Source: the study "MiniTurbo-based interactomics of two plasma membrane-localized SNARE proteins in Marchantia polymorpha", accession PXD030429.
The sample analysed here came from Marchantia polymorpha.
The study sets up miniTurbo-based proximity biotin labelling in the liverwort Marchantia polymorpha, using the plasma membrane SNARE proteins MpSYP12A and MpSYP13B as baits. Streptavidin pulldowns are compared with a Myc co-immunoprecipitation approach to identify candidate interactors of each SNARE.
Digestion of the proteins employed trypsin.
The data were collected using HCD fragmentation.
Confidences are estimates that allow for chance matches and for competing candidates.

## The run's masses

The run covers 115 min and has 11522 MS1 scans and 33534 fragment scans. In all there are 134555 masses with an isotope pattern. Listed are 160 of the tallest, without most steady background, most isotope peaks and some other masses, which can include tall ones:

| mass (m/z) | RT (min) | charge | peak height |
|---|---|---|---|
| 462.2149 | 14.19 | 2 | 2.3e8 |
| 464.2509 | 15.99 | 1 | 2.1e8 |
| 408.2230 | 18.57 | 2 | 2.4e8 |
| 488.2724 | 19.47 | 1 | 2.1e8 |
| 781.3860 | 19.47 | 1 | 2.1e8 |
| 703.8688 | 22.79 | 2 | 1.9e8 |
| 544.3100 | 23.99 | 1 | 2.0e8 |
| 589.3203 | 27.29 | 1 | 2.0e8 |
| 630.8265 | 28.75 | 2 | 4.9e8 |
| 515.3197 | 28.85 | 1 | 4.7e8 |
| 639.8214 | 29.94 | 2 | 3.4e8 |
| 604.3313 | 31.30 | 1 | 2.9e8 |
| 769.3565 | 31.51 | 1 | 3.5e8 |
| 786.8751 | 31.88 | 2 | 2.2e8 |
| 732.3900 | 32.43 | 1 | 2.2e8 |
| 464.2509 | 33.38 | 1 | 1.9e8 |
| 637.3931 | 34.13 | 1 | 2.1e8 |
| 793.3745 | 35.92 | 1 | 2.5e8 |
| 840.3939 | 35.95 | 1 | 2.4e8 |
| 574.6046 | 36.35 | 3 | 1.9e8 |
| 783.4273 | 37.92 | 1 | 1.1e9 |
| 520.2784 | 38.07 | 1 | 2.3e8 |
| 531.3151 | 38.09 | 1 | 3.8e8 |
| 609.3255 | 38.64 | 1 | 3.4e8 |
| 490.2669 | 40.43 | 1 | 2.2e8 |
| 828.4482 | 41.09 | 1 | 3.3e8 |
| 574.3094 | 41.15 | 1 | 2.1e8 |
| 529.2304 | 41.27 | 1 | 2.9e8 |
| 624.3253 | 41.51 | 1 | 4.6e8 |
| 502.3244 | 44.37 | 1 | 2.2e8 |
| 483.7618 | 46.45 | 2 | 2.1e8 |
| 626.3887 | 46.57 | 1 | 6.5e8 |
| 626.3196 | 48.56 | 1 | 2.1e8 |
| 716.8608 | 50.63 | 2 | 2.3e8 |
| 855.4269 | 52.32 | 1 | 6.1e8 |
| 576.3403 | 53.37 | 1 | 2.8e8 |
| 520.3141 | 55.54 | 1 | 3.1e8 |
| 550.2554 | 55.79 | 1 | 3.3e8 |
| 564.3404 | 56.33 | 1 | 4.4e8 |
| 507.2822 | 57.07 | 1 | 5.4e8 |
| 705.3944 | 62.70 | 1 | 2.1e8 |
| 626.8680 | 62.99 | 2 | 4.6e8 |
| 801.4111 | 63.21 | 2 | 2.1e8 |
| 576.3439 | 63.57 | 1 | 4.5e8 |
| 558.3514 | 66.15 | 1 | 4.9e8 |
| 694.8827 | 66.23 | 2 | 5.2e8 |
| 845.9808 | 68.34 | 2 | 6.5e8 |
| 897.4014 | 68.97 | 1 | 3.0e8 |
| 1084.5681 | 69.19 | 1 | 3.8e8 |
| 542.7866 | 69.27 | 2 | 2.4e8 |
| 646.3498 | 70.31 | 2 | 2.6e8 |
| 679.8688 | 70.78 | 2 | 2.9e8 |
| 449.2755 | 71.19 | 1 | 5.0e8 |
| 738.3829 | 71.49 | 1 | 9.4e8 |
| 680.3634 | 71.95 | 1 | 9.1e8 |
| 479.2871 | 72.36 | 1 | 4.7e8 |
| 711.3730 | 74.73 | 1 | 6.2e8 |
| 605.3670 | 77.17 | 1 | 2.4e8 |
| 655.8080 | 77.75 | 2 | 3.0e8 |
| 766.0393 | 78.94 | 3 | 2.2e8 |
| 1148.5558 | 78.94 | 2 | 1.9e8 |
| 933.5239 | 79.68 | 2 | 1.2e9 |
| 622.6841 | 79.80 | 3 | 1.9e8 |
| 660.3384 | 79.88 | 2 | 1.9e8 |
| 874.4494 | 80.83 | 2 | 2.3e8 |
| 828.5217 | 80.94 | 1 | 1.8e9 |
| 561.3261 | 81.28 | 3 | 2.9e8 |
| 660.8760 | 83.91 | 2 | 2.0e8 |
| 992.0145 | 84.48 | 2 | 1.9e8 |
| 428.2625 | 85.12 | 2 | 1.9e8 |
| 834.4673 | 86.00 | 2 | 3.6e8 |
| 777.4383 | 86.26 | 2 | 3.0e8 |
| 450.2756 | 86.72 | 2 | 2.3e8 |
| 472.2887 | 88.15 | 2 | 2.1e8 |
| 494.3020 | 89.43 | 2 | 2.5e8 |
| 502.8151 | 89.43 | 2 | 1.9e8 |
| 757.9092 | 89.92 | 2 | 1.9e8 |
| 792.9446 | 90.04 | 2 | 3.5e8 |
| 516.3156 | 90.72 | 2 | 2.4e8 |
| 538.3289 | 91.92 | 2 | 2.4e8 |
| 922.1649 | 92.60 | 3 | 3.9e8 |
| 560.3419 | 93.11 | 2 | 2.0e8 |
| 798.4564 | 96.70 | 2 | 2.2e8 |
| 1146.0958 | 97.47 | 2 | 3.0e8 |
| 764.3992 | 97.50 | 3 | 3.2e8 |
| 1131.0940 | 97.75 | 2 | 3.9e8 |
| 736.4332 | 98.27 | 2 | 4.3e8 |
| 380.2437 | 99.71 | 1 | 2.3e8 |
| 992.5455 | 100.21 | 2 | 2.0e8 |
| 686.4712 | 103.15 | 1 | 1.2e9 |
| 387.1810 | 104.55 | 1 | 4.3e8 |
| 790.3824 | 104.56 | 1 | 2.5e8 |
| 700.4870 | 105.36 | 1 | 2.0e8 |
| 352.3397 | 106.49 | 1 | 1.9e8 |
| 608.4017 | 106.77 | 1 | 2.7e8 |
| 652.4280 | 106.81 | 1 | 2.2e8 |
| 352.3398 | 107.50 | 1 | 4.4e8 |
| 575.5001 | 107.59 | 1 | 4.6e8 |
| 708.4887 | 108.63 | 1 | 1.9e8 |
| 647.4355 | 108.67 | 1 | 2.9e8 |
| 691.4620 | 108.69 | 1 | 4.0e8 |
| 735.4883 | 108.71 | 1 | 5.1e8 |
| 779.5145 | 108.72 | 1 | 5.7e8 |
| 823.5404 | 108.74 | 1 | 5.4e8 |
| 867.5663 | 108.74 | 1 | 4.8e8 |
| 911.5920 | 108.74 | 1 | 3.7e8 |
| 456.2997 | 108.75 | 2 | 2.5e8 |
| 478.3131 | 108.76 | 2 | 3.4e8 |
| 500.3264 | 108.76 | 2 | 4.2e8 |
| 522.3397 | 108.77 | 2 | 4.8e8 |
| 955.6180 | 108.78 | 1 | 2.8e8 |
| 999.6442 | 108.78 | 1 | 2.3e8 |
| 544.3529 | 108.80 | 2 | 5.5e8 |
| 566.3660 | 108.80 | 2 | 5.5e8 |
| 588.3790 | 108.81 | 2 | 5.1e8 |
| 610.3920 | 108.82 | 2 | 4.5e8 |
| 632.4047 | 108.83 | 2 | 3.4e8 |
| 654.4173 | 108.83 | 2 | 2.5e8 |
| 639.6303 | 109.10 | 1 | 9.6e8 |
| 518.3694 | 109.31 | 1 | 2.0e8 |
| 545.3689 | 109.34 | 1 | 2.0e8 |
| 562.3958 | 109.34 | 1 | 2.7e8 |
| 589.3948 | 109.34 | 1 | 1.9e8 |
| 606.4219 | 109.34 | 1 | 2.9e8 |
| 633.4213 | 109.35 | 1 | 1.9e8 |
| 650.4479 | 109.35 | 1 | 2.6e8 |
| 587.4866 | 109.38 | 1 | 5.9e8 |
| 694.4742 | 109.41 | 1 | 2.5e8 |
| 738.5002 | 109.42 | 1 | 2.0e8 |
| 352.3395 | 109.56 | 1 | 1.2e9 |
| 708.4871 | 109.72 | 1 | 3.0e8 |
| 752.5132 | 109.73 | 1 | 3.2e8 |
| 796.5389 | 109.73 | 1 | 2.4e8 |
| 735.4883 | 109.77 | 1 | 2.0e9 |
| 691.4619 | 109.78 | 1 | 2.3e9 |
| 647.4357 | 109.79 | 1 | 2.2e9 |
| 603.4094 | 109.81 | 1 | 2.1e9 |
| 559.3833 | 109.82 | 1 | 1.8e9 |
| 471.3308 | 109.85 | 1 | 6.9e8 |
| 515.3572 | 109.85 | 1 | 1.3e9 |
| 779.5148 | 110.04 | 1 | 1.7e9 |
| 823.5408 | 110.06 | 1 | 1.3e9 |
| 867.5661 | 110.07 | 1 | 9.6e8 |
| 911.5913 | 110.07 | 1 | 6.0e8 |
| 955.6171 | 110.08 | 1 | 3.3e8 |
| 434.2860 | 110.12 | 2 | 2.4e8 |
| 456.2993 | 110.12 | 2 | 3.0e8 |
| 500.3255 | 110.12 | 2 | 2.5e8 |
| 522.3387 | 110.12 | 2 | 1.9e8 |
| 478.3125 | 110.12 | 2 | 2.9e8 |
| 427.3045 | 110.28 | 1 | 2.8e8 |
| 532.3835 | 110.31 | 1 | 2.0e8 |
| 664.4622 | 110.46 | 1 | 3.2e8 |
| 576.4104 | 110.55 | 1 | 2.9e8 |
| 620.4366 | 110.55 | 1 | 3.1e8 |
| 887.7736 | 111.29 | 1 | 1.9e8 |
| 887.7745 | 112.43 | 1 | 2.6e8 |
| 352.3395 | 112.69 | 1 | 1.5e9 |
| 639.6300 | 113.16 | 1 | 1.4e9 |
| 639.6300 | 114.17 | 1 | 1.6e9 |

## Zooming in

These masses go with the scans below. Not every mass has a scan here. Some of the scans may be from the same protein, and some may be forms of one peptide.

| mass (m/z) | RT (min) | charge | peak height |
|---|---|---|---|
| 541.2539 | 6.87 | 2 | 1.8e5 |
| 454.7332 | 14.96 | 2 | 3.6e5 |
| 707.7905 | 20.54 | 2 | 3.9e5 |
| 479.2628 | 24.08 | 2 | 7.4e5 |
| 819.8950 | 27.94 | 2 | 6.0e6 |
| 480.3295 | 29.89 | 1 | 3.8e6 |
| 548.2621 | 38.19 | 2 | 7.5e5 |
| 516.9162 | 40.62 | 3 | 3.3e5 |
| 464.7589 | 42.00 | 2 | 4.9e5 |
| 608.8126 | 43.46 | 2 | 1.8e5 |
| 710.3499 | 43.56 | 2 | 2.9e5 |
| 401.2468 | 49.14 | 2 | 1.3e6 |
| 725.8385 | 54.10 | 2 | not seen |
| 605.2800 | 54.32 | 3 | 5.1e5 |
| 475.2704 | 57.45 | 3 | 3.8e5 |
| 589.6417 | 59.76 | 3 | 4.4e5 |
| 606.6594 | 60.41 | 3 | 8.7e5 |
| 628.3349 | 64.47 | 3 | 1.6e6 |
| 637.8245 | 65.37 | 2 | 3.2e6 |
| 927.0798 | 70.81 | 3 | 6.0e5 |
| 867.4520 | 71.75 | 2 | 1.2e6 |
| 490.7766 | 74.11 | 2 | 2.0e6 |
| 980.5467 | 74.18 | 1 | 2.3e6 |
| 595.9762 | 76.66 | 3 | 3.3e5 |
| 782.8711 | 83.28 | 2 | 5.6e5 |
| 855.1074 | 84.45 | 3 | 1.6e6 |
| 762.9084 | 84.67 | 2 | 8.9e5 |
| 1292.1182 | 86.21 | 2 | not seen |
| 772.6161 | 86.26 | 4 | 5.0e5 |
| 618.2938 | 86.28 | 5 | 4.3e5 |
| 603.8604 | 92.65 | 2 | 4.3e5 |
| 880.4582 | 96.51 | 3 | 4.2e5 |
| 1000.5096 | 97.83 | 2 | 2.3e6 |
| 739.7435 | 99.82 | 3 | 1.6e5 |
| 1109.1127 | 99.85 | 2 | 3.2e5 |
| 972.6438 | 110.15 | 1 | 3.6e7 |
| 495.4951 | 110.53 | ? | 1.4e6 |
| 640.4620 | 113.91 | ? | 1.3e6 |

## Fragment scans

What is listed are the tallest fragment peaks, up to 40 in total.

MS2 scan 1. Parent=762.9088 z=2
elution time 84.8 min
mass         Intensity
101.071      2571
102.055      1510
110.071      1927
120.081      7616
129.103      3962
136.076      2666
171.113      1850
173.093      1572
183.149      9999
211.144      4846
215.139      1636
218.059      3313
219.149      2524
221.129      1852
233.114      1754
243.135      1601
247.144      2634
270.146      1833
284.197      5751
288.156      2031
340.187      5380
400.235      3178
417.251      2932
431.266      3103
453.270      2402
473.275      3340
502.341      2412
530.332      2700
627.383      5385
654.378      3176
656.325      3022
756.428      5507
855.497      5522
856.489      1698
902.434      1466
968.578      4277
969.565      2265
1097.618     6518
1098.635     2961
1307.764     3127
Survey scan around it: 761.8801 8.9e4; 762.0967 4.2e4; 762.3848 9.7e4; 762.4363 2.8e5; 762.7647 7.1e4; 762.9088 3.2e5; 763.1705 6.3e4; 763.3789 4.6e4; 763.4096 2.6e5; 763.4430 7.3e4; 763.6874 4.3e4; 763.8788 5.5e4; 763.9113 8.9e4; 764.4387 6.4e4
Suggested sequence: GC(cam)PIELVEPEILR
Reliability: 0.99
Explained peaks: 102.055 imm(E), 218.059 b2, 340.187 PIE internal, 453.270 PIEL internal, 530.332 y4, 627.383 y5, 654.378 y11^2, 756.428 y6, 855.497 y7, 968.578 y8, 1097.618 y9, 1307.764 y11

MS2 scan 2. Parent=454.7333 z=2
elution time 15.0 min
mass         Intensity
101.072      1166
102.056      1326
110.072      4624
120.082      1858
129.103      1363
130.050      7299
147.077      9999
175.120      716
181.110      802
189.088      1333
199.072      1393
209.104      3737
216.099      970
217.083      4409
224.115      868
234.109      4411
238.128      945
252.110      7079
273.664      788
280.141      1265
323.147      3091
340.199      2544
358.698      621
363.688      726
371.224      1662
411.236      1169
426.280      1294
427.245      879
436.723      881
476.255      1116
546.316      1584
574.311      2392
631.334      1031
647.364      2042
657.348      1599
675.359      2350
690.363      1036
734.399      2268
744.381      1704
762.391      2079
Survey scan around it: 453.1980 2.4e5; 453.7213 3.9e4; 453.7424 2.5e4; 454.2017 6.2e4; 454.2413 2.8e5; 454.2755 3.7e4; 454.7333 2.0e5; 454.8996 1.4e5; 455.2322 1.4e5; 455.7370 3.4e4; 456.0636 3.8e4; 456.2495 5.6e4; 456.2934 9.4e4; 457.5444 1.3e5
Suggested sequence: VRGGGFTSQ
Reliability: 0.99
Explained peaks: 101.072 imm(Q), 120.082 imm(F), 130.050 y1-NH3, 147.077 y1, 189.088 TS internal, 216.099 y2-H2O, 217.083 y2-NH3, 234.109 y2, 427.245 b5, 546.316 a6, 574.311 b6, 647.364 a7, 657.348 b7-H2O, 675.359 b7, 734.399 a8, 744.381 b8-H2O, 762.391 b8

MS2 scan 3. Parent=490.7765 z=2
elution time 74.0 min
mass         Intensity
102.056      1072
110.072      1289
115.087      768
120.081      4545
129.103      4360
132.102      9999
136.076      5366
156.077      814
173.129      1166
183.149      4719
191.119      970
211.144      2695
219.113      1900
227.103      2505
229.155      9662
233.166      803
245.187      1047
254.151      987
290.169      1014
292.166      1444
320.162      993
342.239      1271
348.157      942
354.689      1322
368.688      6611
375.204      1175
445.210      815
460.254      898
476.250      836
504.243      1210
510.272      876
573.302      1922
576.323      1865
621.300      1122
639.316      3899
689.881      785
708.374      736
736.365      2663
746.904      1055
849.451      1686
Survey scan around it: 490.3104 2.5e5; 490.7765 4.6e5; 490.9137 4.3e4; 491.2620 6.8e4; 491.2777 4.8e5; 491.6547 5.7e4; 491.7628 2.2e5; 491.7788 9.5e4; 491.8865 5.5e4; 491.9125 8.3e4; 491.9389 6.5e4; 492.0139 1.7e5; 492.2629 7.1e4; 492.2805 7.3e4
Suggested sequence: YKAFEPIL
Reliability: 0.98
Explained peaks: 102.056 imm(E), 120.081 imm(F), 132.102 y1, 136.076 imm(Y), 183.149 PI-CO internal, 191.119 AF-CO internal, 211.144 PI internal, 219.113 AF internal, 227.103 EP internal, 245.187 y2, 292.166 b2, 320.162 b5^2, 342.239 y3, 348.157 AFE internal, 368.688 b6^2, 445.210 AFEP internal, 476.250 KAFE internal, 510.272 b4, 621.300 b5-H2O, 639.316 b5, 708.374 a6, 736.365 b6, 849.451 b7

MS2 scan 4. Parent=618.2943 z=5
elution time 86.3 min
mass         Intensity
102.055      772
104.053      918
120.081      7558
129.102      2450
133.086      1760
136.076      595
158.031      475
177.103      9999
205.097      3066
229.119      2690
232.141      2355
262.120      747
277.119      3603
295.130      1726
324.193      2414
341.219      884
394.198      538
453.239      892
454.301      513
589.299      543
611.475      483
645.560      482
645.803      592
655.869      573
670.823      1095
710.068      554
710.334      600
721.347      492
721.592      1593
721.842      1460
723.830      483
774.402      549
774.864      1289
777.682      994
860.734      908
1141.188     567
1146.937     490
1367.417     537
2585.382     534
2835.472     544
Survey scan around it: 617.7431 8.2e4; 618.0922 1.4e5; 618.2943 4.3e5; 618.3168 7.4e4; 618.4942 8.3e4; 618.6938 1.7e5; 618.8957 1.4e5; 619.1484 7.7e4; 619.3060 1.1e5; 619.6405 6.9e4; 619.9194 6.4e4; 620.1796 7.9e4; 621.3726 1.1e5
Suggested sequence: GFGFVTFHDEAAMKEAIESMNGKELDGR as its M+1 isotope
Reliability: 0.90
Explained peaks: 102.055 imm(E), 104.053 imm(M), 120.081 imm(F), 177.103 a2, 205.097 b2, 229.119 LD internal, 232.141 y2, 262.120 b3, 589.299 y5, 774.402 y7, 774.864 y14^2, 777.682 y21^3

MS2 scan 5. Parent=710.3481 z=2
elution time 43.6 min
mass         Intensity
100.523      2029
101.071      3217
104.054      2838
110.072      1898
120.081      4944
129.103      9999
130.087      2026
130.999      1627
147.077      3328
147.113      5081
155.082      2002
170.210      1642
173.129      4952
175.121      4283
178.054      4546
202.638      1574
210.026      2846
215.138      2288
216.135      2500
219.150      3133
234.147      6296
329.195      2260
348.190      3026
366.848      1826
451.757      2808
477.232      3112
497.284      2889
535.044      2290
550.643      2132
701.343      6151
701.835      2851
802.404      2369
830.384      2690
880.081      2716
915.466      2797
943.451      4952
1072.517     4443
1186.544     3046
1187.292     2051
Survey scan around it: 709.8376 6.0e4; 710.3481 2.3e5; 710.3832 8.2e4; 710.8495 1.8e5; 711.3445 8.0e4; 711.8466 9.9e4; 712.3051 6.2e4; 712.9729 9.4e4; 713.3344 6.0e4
Suggested sequence: (ac)-SAMADRGVIENSK
Reliability: 0.99
Explained peaks: 104.054 imm(M), 129.103 y1-H2O, 130.087 y1-NH3, 147.113 y1, 216.135 y2-H2O, 234.147 y2, 348.190 y3, 451.757 y8^2, 477.232 y4, 701.343 precursor-H2O^2, 701.835 precursor-NH3^2, 830.384 b8, 1072.517 b10, 1186.544 b11

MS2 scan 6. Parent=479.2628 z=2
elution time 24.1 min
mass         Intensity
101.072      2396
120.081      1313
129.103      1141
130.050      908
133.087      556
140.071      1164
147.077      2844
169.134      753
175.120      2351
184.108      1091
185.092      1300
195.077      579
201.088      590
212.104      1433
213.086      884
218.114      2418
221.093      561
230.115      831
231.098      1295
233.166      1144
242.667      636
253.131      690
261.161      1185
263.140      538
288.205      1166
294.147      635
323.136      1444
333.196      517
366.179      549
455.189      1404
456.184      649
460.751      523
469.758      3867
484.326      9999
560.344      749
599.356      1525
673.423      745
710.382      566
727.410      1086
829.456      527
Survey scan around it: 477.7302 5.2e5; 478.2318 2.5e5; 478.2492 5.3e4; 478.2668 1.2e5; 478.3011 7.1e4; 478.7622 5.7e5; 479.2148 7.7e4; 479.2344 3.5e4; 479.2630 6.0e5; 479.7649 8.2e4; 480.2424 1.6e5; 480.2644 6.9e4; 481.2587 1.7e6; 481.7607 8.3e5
Suggested sequence: QTQDPVLR as its M+1 isotope
Reliability: 0.99
Explained peaks: 101.072 a1, 175.120 y1, 212.104 b2-H2O, 213.086 b2-NH3, 230.115 b2, 242.667 y4^2, 288.205 y2, 455.189 b4-H2O, 469.758 precursor-H2O^2, 484.326 y4, 599.356 y5, 710.382 y6-NH3, 727.410 y6

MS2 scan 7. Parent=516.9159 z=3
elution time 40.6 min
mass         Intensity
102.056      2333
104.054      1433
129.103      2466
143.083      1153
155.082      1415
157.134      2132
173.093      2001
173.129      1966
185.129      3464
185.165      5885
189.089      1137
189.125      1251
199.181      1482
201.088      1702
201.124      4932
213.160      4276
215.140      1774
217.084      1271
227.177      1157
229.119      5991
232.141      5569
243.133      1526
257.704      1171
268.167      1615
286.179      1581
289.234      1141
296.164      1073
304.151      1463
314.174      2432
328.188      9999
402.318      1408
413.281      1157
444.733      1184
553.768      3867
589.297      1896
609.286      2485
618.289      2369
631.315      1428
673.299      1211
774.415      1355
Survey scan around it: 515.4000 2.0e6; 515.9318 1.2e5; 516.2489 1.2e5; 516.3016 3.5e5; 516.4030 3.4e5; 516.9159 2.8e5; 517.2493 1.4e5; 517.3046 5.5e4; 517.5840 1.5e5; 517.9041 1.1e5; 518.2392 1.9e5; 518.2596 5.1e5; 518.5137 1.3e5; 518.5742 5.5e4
Suggested sequence: EAIESMNGKELDGR
Reliability: 0.99
Explained peaks: 102.056 a1, 104.054 imm(M), 173.093 a2, 201.088 b2, 232.141 y2, 286.179 a3, 296.164 b3-H2O, 314.174 b3, 444.733 y8^2, 553.768 y10^2, 589.297 y5, 609.286 y11-H2O^2, 618.289 y11^2, 774.415 y7

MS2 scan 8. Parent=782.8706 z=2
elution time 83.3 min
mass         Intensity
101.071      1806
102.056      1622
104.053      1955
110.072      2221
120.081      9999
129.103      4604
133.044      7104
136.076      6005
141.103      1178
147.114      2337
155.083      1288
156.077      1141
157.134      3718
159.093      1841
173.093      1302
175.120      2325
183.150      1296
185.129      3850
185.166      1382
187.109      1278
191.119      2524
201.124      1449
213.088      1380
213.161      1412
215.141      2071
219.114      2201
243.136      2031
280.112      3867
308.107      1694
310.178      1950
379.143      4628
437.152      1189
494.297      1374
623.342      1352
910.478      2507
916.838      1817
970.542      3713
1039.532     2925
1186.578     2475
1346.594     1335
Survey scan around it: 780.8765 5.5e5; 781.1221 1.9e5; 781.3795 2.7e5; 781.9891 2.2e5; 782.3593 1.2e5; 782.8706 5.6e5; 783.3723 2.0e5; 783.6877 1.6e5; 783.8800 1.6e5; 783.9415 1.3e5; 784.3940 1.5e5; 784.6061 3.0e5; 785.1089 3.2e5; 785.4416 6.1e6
Suggested sequence: FAC(cam)FESTVEALYK
Reliability: 0.99
Explained peaks: 102.056 imm(E), 120.081 imm(F), 129.103 y1-H2O, 133.044 imm(C(cam)), 136.076 imm(Y), 147.114 y1, 191.119 a2, 219.114 b2, 310.178 y2, 379.143 b3, 437.152 C(cam)FE internal, 494.297 y4, 623.342 y5, 910.478 y8, 1039.532 y9, 1186.578 y10

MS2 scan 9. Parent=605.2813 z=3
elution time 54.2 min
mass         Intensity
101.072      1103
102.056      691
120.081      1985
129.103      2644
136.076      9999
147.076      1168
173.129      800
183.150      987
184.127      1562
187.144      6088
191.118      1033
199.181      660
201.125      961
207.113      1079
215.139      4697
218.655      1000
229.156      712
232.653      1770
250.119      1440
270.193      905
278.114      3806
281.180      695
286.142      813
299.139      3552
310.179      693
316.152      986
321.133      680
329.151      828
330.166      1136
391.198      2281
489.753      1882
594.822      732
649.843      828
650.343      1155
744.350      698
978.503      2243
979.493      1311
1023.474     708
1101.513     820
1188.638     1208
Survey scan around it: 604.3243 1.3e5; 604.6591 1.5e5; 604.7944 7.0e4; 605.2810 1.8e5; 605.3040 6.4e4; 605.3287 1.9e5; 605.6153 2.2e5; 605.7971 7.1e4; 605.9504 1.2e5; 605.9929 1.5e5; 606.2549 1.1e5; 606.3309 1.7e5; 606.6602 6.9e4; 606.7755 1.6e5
Suggested sequence: YYSDLAGEENAYKYK
Reliability: 0.60
Explained peaks: 102.056 imm(E), 129.103 y1-H2O, 136.076 imm(Y), 147.076 y2-NH3^2, 299.139 a2, 310.179 y2, 316.152 SDL internal, 744.350 y13^2, 1101.513 y9

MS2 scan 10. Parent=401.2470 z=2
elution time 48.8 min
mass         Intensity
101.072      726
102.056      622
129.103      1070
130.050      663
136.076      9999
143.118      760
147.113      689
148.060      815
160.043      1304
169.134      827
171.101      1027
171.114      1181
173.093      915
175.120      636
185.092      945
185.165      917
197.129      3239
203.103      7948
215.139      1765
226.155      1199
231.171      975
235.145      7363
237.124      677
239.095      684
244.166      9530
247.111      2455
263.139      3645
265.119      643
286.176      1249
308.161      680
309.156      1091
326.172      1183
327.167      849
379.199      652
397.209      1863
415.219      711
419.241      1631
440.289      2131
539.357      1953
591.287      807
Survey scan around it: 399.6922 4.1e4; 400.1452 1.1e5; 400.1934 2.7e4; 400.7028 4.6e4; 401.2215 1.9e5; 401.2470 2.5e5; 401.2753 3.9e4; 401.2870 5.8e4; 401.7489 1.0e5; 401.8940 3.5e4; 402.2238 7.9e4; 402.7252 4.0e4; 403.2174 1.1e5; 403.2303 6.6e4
Suggested sequence: YVVPVPK
Reliability: 0.98
Explained peaks: 129.103 y1-H2O, 136.076 imm(Y), 147.113 y1, 169.134 VP-CO internal, 197.129 VP internal, 226.155 y2-H2O, 235.145 a2, 244.166 y2, 263.139 b2, 440.289 y4, 539.357 y5

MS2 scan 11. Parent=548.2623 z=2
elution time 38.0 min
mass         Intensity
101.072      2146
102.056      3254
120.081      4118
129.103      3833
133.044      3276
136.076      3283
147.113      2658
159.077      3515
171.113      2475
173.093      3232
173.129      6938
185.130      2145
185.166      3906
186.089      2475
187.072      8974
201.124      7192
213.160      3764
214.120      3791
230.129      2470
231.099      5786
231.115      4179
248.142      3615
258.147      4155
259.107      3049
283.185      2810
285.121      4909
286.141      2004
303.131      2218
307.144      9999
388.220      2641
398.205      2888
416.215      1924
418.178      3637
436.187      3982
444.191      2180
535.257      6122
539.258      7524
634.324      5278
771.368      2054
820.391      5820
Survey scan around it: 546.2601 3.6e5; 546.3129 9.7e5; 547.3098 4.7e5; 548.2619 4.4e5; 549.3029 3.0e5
Suggested sequence: QFGEVVEC(cam)K
Reliability: 0.99
Explained peaks: 101.072 a1, 102.056 imm(E), 120.081 imm(F), 129.103 y1-H2O, 133.044 imm(C(cam)), 147.113 y1, 248.142 a2, 259.107 b2-NH3, 286.141 GEV internal, 307.144 y2, 418.178 y3-H2O, 436.187 y3, 444.191 b4-H2O, 535.257 y4, 539.258 precursor-H2O^2, 634.324 y5, 771.368 b7-H2O, 820.391 y7

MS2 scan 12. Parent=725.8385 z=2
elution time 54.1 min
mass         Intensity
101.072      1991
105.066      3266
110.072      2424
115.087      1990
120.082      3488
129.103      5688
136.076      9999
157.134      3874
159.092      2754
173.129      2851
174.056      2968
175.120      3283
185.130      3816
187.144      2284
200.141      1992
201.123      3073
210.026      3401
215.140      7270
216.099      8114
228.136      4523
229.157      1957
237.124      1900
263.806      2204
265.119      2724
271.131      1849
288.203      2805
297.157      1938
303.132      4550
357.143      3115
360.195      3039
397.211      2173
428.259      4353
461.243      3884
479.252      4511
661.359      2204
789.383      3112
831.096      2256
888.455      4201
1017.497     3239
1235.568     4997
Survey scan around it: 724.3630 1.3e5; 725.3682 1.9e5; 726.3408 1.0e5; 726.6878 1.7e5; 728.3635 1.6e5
Suggested sequence: SQSMEVETMPGVR
Reliability: 0.99
Explained peaks: 101.072 imm(Q), 175.120 y1, 216.099 b2, 303.132 b3, 428.259 y4, 789.383 y7, 888.455 y8, 1017.497 y9, 1235.568 y11

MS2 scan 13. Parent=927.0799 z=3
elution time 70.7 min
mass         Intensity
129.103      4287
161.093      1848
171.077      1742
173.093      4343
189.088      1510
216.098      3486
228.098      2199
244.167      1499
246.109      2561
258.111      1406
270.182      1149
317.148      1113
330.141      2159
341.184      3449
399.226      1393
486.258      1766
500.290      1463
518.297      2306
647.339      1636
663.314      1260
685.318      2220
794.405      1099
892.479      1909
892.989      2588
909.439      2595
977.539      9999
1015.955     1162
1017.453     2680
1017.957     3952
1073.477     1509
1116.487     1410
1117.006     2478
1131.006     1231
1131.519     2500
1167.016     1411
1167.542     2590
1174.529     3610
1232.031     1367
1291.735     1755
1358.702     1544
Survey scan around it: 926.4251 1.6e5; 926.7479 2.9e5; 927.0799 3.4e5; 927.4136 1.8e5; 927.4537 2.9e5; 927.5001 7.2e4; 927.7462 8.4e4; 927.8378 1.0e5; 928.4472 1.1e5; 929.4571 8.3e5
Suggested sequence: TSGAETSNEQEEASFFDLQKDETSK as its M+1 isotope
Reliability: 0.80
Also possible: TSGAETSN(deam)EQEEASFFDLQKDETSK [0.10]
The extra dalton could be deamidation or an isotope peak.
Explained peaks for the first candidate: 129.103 y1-H2O, 161.093 a2, 171.077 b2-H2O, 189.088 b2, 228.098 b3-H2O, 246.109 b3, 317.148 b4, 1015.955 y17^2, 1116.487 y19^2, 1167.016 y20^2

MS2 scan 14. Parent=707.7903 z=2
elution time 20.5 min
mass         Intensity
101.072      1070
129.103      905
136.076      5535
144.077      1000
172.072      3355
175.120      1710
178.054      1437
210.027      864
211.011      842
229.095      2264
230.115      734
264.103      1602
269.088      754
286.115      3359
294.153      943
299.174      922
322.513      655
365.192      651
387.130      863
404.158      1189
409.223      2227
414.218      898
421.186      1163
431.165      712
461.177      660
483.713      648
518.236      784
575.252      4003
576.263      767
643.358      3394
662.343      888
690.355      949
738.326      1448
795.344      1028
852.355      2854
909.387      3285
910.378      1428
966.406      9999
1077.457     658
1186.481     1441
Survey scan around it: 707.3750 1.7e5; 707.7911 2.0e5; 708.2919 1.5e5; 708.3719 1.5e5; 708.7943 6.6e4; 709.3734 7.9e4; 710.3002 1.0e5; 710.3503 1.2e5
Suggested sequence: NGGGYGGGGYGGGGGDR
Reliability: 0.99
Explained peaks: 136.076 imm(Y), 144.077 a2, 172.072 b2, 175.120 y1, 229.095 b3, 269.088 b4-NH3, 286.115 b4, 431.165 b5-H2O, 483.713 y12^2, 518.236 y6, 575.252 y7, 738.326 y8, 795.344 y9, 852.355 y10, 909.387 y11, 966.406 y12, 1186.481 y14

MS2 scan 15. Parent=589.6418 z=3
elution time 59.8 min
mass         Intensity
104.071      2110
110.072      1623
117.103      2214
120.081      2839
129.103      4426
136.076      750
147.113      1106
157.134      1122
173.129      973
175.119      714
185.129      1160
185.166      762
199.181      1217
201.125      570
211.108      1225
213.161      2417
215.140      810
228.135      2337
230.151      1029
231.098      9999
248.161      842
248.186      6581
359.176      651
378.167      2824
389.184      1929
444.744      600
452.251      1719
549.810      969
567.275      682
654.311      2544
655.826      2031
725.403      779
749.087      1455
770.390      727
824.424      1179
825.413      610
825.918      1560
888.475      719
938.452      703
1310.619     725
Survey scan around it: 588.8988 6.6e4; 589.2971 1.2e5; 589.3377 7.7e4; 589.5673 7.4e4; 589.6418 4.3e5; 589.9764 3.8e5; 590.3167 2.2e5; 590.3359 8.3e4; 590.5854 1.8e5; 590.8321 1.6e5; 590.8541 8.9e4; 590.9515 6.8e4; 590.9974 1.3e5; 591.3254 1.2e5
Suggested sequence: VQTKPGFANGLSDGFTK
Reliability: 0.99
Explained peaks: 120.081 imm(F), 129.103 y1-H2O, 147.113 y1, 211.108 b2-NH3, 228.135 b2, 230.151 y2-H2O, 248.161 y2, 452.251 y4, 567.275 y5, 654.311 y6, 655.826 y13^2, 770.390 y15^2, 824.424 y8, 825.413 y16-H2O^2, 825.918 y16-NH3^2, 938.452 y9, 1310.619 y13

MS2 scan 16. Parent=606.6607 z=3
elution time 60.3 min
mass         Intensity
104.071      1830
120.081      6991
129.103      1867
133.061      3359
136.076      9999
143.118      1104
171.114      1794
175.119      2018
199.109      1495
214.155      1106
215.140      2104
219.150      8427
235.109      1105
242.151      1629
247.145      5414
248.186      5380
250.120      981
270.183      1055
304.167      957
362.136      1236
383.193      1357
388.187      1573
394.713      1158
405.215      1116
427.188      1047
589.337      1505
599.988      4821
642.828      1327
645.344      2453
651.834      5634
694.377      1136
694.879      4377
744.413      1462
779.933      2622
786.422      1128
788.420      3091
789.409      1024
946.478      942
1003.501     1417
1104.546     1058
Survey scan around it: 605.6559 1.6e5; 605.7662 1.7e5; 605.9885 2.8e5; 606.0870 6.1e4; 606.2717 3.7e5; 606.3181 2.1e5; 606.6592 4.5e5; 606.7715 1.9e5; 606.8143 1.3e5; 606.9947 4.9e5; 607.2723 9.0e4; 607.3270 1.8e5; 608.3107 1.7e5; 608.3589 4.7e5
Suggested sequence: VFVGLPTTGSAPTDEKAK
Reliability: 0.90
Explained peaks: 120.081 imm(F), 129.103 y1-H2O, 219.150 a2, 247.145 b2, 270.183 VGL internal, 304.167 FVG internal, 394.713 y7^2, 642.828 y13-H2O^2, 651.834 y13^2, 786.422 y16^2, 788.420 y7, 946.478 y9, 1003.501 y10, 1104.546 y11

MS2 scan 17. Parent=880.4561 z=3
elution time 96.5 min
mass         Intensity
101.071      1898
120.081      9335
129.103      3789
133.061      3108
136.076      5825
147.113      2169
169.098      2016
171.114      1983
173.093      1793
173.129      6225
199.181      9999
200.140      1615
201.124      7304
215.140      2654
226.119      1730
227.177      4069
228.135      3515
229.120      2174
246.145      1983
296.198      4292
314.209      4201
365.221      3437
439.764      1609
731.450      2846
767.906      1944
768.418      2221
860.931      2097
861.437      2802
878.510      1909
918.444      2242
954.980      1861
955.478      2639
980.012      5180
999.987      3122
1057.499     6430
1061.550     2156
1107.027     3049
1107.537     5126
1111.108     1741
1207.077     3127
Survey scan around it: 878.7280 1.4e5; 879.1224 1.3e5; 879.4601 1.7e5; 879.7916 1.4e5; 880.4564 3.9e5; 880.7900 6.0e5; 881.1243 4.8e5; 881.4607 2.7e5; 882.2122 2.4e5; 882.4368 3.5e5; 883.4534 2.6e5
Suggested sequence: LLSLVDYDADGELSLDEFRDLIK
Reliability: 0.90
Explained peaks: 120.081 imm(F), 129.103 y1-H2O, 136.076 imm(Y), 147.113 y1, 173.129 LS-CO internal, 199.181 a2, 201.124 LS internal, 227.177 b2, 229.120 LD internal, 296.198 b3-H2O, 314.209 b3, 767.906 y13^2, 860.931 y15^2, 861.437 y15^2 13C, 918.444 y16^2, 999.987 y17^2, 1057.499 y18^2, 1107.027 y19^2, 1107.537 y19^2 13C, 1207.077 y21^2

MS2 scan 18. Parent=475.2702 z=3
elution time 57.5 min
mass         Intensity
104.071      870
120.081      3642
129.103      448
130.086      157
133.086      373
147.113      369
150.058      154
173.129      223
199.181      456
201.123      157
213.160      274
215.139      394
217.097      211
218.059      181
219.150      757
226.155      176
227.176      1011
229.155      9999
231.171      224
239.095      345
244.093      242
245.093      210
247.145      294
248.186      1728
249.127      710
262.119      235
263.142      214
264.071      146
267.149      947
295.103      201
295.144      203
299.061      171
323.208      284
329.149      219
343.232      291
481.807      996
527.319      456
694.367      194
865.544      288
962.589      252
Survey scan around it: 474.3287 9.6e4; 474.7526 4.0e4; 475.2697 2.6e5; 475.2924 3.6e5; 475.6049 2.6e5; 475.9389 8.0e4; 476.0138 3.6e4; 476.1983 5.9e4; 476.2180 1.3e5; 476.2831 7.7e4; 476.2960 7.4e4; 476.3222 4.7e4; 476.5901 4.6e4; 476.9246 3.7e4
Suggested sequence: FNEAPPKLPSPVK
Reliability: 0.99
Explained peaks: 120.081 imm(F), 129.103 y1-H2O, 130.086 y1-NH3, 147.113 y1, 226.155 PK internal, 229.155 y2-NH3, 244.093 NE internal, 245.093 b2-NH3, 262.119 b2, 323.208 PPK internal, 343.232 y3, 481.807 y9^2, 527.319 y5, 865.544 y8, 962.589 y9

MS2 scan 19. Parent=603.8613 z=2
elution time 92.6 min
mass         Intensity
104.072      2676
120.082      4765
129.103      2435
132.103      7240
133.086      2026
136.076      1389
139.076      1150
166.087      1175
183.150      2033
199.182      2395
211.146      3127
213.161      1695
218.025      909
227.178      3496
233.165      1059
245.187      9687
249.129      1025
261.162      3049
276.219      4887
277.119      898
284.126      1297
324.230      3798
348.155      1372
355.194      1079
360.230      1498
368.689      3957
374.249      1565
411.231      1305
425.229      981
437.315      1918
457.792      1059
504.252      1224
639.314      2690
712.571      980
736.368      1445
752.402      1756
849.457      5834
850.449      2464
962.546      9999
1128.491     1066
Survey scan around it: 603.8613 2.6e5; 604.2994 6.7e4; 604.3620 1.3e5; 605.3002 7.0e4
Relative to scan 3, the neutral mass is about 226.17 Da heavier. Recurring here: that scan's b5, b6, b6^2, b7, y1 and y2.
Suggested sequence: YKAFEPILLL
Reliability: 0.99
Explained peaks: 120.082 imm(F), 132.103 y1, 136.076 imm(Y), 183.150 PI-CO internal, 211.146 PI internal, 227.178 y2-H2O, 245.187 y2, 277.119 FE internal, 324.230 PIL internal, 348.155 AFE internal, 368.689 b6^2, 425.229 b7^2, 437.315 PILL internal, 639.314 b5, 736.368 b6, 849.457 b7, 962.546 b8

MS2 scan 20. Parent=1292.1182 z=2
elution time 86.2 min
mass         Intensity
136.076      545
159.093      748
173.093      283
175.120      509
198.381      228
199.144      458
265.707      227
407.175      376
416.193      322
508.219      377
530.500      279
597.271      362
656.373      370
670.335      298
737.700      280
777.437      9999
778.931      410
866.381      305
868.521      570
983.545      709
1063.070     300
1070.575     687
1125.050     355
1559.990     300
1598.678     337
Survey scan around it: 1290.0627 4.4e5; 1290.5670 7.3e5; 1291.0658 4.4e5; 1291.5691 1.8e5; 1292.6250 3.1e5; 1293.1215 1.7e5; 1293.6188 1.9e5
Suggested sequence: VVVSDRIVDSPC(cam)C(cam)LVTGEYGWTA
Reliability: 0.90
Explained peaks: 136.076 imm(Y), 159.093 imm(W), 173.093 y2-H2O, 199.144 b2, 416.193 y4-H2O, 508.219 YGWT internal, 597.271 y5, 656.373 b6, 866.381 y8-H2O, 868.521 b8, 983.545 b9, 1070.575 b10

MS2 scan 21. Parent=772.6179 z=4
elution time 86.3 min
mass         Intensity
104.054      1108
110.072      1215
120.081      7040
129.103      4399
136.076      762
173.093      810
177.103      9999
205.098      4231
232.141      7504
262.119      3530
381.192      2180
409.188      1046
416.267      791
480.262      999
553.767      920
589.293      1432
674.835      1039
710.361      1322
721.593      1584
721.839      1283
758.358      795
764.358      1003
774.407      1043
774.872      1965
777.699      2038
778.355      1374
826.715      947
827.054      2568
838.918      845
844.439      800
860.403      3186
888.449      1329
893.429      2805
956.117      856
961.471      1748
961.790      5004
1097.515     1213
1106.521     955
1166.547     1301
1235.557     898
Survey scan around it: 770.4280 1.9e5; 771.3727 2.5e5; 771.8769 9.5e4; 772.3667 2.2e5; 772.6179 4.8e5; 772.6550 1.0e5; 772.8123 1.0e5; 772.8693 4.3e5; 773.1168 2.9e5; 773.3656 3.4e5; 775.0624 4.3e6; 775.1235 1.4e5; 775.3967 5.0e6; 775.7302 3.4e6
Suggested sequence: GFGFVTFHDEAAMKEAIESMNGKELDGR as its M+1 isotope
Reliability: 0.99
Explained peaks: 104.054 imm(M), 110.072 imm(H), 120.081 imm(F), 177.103 a2, 205.098 b2, 232.141 y2, 262.119 b3, 381.192 a4, 409.188 b4, 553.767 y10^2, 589.293 y5, 674.835 y12^2, 710.361 y13^2, 774.407 y7, 774.872 y14^2, 777.699 y21^3, 826.715 y22^3, 827.054 y22^3 13C, 838.918 y15^2, 860.403 y23^3, 888.449 y8, 893.429 b8, 961.471 y26^3, 1097.515 y20^2, 1106.521 y10, 1235.557 y11

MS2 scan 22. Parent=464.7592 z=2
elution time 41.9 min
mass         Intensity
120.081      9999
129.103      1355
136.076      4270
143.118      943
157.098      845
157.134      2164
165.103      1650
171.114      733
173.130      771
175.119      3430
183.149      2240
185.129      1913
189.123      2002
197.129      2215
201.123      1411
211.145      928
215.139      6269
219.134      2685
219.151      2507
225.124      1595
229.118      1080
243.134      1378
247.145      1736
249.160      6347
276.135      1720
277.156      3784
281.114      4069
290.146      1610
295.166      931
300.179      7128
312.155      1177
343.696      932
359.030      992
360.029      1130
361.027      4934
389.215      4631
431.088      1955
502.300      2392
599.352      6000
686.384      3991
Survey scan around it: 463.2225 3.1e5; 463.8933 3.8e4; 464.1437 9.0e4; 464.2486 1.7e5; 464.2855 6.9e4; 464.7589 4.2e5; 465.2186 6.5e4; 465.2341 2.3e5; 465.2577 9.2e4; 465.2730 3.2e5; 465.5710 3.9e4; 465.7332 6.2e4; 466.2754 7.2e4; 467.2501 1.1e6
Suggested sequence: ELSPIVDR
Reliability: 0.99
Explained peaks: 175.119 y1, 215.139 a2, 225.124 b2-H2O, 243.134 b2, 290.146 y2, 300.179 y5^2, 312.155 b3-H2O, 343.696 y6^2, 389.215 y3, 502.300 y4, 599.352 y5, 686.384 y6

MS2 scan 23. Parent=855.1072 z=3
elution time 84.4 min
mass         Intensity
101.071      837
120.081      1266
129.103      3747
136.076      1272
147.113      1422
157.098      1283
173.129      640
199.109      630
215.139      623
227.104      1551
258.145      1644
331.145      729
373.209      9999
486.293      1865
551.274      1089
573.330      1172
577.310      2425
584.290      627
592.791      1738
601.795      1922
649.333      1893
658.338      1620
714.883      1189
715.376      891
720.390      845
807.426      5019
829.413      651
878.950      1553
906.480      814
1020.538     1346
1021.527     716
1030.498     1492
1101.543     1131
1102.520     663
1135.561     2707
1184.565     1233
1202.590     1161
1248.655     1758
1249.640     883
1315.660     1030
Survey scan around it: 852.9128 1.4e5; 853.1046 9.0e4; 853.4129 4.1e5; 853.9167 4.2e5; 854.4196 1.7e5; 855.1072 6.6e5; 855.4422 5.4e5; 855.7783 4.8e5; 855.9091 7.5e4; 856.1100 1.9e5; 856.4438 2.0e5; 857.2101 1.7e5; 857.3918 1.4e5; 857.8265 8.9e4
Suggested sequence: GVTYRPPGSDATLLDNVSFSLPEK
Reliability: 0.99
Explained peaks: 120.081 imm(F), 129.103 a2, 136.076 imm(Y), 147.113 y1, 157.098 b2, 199.109 PE-CO internal, 215.139 TL internal, 227.104 PE internal, 258.145 b3, 373.209 y3, 486.293 y4, 551.274 b11^2, 573.330 y5, 577.310 b5, 592.791 b12-H2O^2, 601.795 b12^2, 649.333 b13-H2O^2, 658.338 b13^2, 714.883 b14^2, 720.390 y6, 807.426 y7, 829.413 b16^2, 878.950 b17^2, 1020.538 y9, 1030.498 b10, 1101.543 b11, 1135.561 y10, 1184.565 b12-H2O, 1202.590 b12, 1248.655 y11, 1315.660 b13

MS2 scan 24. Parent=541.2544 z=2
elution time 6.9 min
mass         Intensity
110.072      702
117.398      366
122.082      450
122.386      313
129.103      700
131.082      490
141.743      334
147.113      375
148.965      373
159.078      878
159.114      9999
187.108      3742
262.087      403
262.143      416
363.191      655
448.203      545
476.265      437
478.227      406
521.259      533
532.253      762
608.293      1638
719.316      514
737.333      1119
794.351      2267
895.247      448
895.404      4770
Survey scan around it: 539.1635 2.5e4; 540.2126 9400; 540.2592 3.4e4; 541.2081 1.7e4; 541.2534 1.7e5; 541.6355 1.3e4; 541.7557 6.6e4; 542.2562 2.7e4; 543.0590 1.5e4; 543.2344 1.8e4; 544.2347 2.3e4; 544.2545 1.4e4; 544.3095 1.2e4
Suggested sequence: SVTGESSATDK
Reliability: 0.99
Explained peaks: 129.103 y1-H2O, 131.082 TG-CO internal, 147.113 y1, 159.078 TG internal, 159.114 a2, 187.108 b2, 262.143 y2, 363.191 y3, 448.203 y9^2, 521.259 y5, 532.253 precursor-H2O^2, 608.293 y6, 719.316 b8, 737.333 y7, 794.351 y8, 895.404 y9

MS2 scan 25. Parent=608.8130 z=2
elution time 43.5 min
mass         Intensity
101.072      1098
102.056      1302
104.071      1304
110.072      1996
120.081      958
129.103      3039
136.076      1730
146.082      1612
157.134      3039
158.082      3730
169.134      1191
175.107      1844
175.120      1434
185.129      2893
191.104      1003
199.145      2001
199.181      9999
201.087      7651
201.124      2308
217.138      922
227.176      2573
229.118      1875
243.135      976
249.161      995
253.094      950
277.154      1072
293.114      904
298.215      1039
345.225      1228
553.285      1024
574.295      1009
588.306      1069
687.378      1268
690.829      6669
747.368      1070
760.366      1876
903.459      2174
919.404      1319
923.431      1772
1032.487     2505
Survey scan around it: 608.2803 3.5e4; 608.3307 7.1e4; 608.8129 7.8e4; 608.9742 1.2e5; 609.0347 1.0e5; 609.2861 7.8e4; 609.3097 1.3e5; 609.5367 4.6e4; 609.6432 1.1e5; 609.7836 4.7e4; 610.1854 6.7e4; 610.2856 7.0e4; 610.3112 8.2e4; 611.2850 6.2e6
Suggested sequence: LAESEVQDGLR
Reliability: 0.99
Explained peaks: 101.072 imm(Q), 102.056 imm(E), 157.134 a2, 175.120 y1, 185.129 b2, 345.225 y3, 588.306 y5, 687.378 y6, 903.459 y8, 1032.487 y9

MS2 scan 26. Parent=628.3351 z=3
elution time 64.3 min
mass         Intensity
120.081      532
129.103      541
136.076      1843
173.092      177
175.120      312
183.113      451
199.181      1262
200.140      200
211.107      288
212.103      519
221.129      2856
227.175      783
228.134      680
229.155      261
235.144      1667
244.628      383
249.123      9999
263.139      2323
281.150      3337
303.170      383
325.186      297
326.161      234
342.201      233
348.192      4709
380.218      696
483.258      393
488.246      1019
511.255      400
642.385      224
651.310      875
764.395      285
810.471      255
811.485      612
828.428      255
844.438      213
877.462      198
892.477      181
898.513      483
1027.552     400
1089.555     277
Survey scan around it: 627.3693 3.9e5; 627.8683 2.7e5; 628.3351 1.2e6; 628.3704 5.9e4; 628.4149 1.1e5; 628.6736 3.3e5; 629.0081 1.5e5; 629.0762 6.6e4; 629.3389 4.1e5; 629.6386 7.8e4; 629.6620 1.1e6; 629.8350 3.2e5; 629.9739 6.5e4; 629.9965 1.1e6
Suggested sequence: LNPNIKNPDLIYPSER
Reliability: 0.90
Explained peaks: 136.076 imm(Y), 175.120 y1, 200.140 a2, 211.107 b2-NH3, 228.134 b2, 244.628 y4^2, 325.186 b3, 326.161 y5^2, 488.246 y4, 651.310 y5, 764.395 y6, 828.428 y14^2, 877.462 y7, 1089.555 y9

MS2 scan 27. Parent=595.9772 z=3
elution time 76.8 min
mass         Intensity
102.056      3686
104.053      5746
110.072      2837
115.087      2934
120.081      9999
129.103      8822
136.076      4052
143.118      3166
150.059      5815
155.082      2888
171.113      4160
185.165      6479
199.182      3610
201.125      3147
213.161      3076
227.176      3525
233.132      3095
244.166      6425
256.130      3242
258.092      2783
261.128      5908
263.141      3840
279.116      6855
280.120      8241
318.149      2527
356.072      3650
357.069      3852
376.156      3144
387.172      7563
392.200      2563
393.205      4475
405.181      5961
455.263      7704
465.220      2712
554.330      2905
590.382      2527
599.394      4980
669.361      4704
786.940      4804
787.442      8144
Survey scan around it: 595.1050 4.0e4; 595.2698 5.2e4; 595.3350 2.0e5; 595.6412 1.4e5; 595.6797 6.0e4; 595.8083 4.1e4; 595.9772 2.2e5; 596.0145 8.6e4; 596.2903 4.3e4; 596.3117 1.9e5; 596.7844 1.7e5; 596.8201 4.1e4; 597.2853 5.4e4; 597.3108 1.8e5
Suggested sequence: KLLLMPC(cam)EMDVPNPK as its M+1 isotope
Reliability: 0.90
Explained peaks: 102.056 imm(E), 104.053 imm(M), 129.103 y1-H2O, 244.166 y2, 455.263 y4, 465.220 y8^2, 554.330 y5, 599.394 b5, 669.361 y6

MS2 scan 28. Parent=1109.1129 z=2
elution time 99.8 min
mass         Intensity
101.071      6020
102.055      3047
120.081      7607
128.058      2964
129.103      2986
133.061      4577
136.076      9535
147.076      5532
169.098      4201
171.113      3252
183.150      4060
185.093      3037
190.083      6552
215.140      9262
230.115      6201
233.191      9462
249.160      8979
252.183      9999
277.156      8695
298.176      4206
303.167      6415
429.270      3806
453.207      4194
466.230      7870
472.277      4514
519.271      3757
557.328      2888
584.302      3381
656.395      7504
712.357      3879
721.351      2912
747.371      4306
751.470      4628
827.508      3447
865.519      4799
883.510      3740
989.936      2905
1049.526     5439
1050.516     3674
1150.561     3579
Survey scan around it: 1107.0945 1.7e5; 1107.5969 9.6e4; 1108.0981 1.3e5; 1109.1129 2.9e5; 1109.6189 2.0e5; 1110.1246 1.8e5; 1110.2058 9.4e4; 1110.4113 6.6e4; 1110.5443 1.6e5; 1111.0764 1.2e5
Suggested sequence: TTLLQVLGGLATPTNGTIYIGN
Reliability: 0.90
Explained peaks: 101.071 imm(Q), 133.061 y1, 136.076 imm(Y), 185.093 b2-H2O, 190.083 y2, 298.176 b3-H2O, 303.167 y3, 429.270 b4, 466.230 y4, 557.328 b5, 584.302 PTNGTI internal, 656.395 b6, 751.470 b7-H2O, 865.519 b9-H2O, 883.510 b9, 1049.526 y10, 1150.561 y11

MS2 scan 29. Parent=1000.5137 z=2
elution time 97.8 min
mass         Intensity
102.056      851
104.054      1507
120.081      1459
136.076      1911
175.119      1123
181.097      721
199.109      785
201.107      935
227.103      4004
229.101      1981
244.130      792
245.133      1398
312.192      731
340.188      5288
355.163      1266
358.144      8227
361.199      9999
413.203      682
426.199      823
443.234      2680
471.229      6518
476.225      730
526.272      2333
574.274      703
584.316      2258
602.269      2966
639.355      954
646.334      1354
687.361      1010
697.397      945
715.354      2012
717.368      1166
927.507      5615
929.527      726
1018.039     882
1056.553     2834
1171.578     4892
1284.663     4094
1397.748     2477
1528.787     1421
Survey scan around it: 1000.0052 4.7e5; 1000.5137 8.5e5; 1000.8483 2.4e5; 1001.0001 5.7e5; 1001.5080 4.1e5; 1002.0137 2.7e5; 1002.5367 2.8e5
Suggested sequence: MPEIMLLDEPLAGLDWR as its M+1 isotope
Reliability: 0.90
Explained peaks: 102.056 imm(E), 104.054 imm(M), 175.119 y1, 199.109 PE-CO internal, 201.107 a2, 227.103 PE internal, 229.101 b2, 245.133 IM internal, 340.188 PEI internal, 358.144 b3, 361.199 y2, 443.234 a4, 471.229 b4, 476.225 y3, 574.274 a5, 584.316 PEIML internal, 602.269 b5, 646.334 y5, 687.361 a6, 697.397 PEIMLL internal, 715.354 b6, 717.368 y6, 927.507 y8, 1056.553 y9, 1171.578 y10, 1284.663 y11, 1397.748 y12, 1528.787 y13

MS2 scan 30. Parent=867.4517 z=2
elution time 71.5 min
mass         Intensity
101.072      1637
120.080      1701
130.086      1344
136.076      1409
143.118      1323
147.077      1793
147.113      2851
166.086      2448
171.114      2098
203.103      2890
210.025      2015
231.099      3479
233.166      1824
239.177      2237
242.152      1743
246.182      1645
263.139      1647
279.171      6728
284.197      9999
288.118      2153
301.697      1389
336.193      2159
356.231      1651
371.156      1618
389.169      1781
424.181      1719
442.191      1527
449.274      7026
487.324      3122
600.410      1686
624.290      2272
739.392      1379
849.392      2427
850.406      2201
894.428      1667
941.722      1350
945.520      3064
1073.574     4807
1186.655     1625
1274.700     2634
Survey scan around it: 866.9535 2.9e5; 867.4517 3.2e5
Suggested sequence: TEGTASIQETDILQVK as its M+1 isotope
Reliability: 0.99
Explained peaks: 101.072 imm(Q), 130.086 y1-NH3, 147.113 y1, 203.103 a2, 231.099 b2, 246.182 y2, 288.118 b3, 356.231 y3-H2O, 371.156 b4-H2O, 389.169 b4, 442.191 b5-H2O, 487.324 y4, 600.410 y5, 945.520 y8, 1073.574 y9, 1186.655 y10

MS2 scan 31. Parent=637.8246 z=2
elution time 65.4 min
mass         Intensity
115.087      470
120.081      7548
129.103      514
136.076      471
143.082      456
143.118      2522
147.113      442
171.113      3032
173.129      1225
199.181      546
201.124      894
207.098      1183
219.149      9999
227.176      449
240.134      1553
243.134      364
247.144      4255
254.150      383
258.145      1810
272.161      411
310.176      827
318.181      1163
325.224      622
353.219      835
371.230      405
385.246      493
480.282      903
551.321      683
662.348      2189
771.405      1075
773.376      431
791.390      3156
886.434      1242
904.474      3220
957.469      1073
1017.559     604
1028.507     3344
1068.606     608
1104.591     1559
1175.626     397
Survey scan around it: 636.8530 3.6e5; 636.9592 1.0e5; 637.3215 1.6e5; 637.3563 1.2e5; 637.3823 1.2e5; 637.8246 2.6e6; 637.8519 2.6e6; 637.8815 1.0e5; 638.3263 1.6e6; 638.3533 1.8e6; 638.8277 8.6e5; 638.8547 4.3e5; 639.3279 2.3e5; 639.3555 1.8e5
Suggested sequence: FVAADGYAGLYK
Reliability: 0.99
Explained peaks: 115.087 AA-CO internal, 120.081 imm(F), 129.103 y1-H2O, 136.076 imm(Y), 143.082 AA internal, 143.118 VA-CO internal, 147.113 y1, 171.113 VA internal, 219.149 a2, 247.144 b2, 310.176 y2, 318.181 b3, 480.282 y4, 551.321 y5, 771.405 y7, 886.434 y8, 957.469 y9, 1028.507 y10

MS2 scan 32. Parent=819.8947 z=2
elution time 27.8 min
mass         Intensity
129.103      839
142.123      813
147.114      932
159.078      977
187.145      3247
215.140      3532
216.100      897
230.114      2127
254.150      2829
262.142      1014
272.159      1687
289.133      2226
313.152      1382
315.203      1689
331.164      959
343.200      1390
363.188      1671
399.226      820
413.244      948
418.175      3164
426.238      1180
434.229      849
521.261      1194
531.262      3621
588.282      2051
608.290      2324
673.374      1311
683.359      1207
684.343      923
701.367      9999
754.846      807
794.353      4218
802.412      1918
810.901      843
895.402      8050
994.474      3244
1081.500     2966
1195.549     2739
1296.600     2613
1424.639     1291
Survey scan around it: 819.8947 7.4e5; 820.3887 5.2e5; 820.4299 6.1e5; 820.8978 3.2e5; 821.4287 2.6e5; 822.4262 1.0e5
Compared with scan 24, this peptide measures about 557.28 Da heavier. Shared peaks include that scan's y1, y2, y3, y5, y6, y8 and y9.
Suggested sequence: ITGATNSVTGESSATDK
Reliability: 0.99
Explained peaks: 129.103 y1-H2O, 147.114 y1, 159.078 TG internal, 187.145 a2, 215.140 b2, 216.100 TN internal, 230.114 TGA internal, 254.150 b3-H2O, 262.142 y2, 272.159 b3, 315.203 a4, 331.164 TGAT internal, 343.200 b4, 363.188 y3, 426.238 b5-H2O, 434.229 y4, 521.261 y5, 608.290 y6, 754.846 y16-NH3^2, 794.353 y8, 810.901 precursor-H2O^2, 895.402 y9, 994.474 y10, 1081.500 y11, 1195.549 y12, 1296.600 y13, 1424.639 y15

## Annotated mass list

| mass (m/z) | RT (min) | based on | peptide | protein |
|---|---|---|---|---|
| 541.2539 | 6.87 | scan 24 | SVTGESSATDK | Cyanobacterial aminoacyl-tRNA synthetase CAAD domain-containing protein (A0A176WLM6) |
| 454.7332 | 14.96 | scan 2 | VRGGGFTSQ | 30S ribosomal protein S9, chloroplastic (A0A176VMS0) |
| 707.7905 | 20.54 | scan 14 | NGGGYGGGGYGGGGGDR | RRM domain-containing protein (A0AAF6ARN9) |
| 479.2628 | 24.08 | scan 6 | QTQDPVLR as its M+1 isotope | ABC transporter domain-containing protein (A0A176WDU5) |
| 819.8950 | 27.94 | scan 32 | ITGATNSVTGESSATDK | Cyanobacterial aminoacyl-tRNA synthetase CAAD domain-containing protein (A0A176WLM6) |
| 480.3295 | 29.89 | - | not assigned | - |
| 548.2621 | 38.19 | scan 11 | QFGEVVEC(cam)K | RRM domain-containing protein (A0AAF6ARN9) |
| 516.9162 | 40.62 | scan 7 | EAIESMNGKELDGR | RRM domain-containing protein (A0AAF6ARN9) |
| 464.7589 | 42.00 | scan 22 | ELSPIVDR | ABC transporter domain-containing protein (A0A176WDU5) |
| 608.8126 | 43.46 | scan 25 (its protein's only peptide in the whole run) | LAESEVQDGLR | Auxin transport protein BIG (A0A176VZX8) (rests on one peptide) |
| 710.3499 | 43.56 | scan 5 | (ac)-SAMADRGVIENSK | SUMO-activating enzyme subunit (A0A176WH66) |
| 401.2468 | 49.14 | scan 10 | YVVPVPK | Uncharacterized protein (A0A176W8F7) |
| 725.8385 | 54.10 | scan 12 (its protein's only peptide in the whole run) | SQSMEVETMPGVR | histidinol dehydrogenase (A0A176VQ93) (rests on one peptide) |
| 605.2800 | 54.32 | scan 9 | YYSDLAGEENAYKYK (uncertain) | Uncharacterized protein (A0A176W8F7), if the peptide is right |
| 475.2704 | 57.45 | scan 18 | FNEAPPKLPSPVK | LysM domain-containing protein (A0A176VRA9) |
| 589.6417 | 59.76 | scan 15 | VQTKPGFANGLSDGFTK | Uncharacterized protein (A0A176W8F7) |
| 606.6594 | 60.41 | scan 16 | VFVGLPTTGSAPTDEKAK | Uncharacterized protein (A0A176W8F7) |
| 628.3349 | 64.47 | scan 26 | LNPNIKNPDLIYPSER | LysM domain-containing protein (A0A176VRA9) |
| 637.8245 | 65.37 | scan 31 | FVAADGYAGLYK | Uncharacterized protein (A0A176W8F7) |
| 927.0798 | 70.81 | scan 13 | TSGAETSNEQEEASFFDLQKDETSK as its M+1 isotope (uncertain) | SUMO-activating enzyme subunit (A0A176WH66) |
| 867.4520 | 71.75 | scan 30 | TEGTASIQETDILQVK as its M+1 isotope | ABC transporter domain-containing protein (A0A176WDU5) |
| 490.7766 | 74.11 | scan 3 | YKAFEPIL | 30S ribosomal protein S9, chloroplastic (A0A176VMS0) |
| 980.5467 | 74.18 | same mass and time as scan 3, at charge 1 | YKAFEPIL | 30S ribosomal protein S9, chloroplastic (A0A176VMS0) |
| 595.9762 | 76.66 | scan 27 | KLLLMPC(cam)EMDVPNPK as its M+1 isotope | SUMO-activating enzyme subunit (A0A176WH66) |
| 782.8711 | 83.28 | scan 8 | FAC(cam)FESTVEALYK | Uncharacterized protein (A0A176W8F7) |
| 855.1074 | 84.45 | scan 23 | GVTYRPPGSDATLLDNVSFSLPEK | ABC transporter domain-containing protein (A0A176WDU5) |
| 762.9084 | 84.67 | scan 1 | GC(cam)PIELVEPEILR | 30S ribosomal protein S9, chloroplastic (A0A176VMS0) |
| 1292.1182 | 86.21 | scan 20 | VVVSDRIVDSPC(cam)C(cam)LVTGEYGWTA | Histidine kinase/HSP90-like ATPase domain-containing protein (A0A176VW23) |
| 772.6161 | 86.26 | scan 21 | GFGFVTFHDEAAMKEAIESMNGKELDGR as its M+1 isotope | RRM domain-containing protein (A0AAF6ARN9) |
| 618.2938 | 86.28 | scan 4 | GFGFVTFHDEAAMKEAIESMNGKELDGR as its M+1 isotope | RRM domain-containing protein (A0AAF6ARN9) |
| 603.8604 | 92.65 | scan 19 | YKAFEPILLL | 30S ribosomal protein S9, chloroplastic (A0A176VMS0) |
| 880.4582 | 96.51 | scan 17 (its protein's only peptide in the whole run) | LLSLVDYDADGELSLDEFRDLIK | EF-hand domain-containing protein (A0A176VIC0) (rests on one peptide) |
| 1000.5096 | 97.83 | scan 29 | MPEIMLLDEPLAGLDWR as its M+1 isotope | ABC transporter domain-containing protein (A0A176WDU5) |
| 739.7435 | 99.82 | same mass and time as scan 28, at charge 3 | TTLLQVLGGLATPTNGTIYIGN | ABC transporter domain-containing protein (A0A176WDU5) |
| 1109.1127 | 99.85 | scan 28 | TTLLQVLGGLATPTNGTIYIGN | ABC transporter domain-containing protein (A0A176WDU5) |
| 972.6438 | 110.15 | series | likely an ethoxylated polymer, one of a series with steps of C2H4O | - |
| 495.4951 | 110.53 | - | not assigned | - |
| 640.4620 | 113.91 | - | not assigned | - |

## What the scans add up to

- Scans 1, 2, 3 and 19: 4 peptides of 30S ribosomal protein S9, chloroplastic (AXG93_1904s1010, A0A176VMS0). These scans cover residues 63-85 and 99-107 of its 173 residues.
- Scans 4, 7, 11, 14 and 21: 4 peptides of RRM domain-containing protein (Mp_1g18780, A0AAF6ARN9). These scans cover residues 34-42, 54-81 and 135-151 of its 193 residues.
- Scans 5, 13 and 27: 3 peptides of SUMO-activating enzyme subunit (AXG93_3384s1190, A0A176WH66). These scans cover residues 2-14, 206-230 and 423-437 of its 615 residues.
- Scans 6, 22, 23, 28, 29 and 30: 6 peptides of ABC transporter domain-containing protein (AXG93_4031s1360, A0A176WDU5). These scans cover residues 77-116, 130-151, 197-204, 249-265 and 292-299 of its 320 residues.
- Scans 8, 10, 15, 16 and 31: 5 peptides of Uncharacterized protein (AXG93_4831s1300, A0A176W8F7). These scans cover residues 219-247, 264-283 and 368-385 of its 387 residues. Scan 9 may belong here too.
- Scans 18 and 26: 2 peptides of LysM domain-containing protein (AXG93_4139s1040, A0A176VRA9). These scans cover residues 399-411 and 521-536 of its 541 residues.
- Scans 24 and 32: 2 peptides of Cyanobacterial aminoacyl-tRNA synthetase CAAD domain-containing protein (AXG93_1200s1470, A0A176WLM6). These scans cover residues 234-250 of its 250 residues.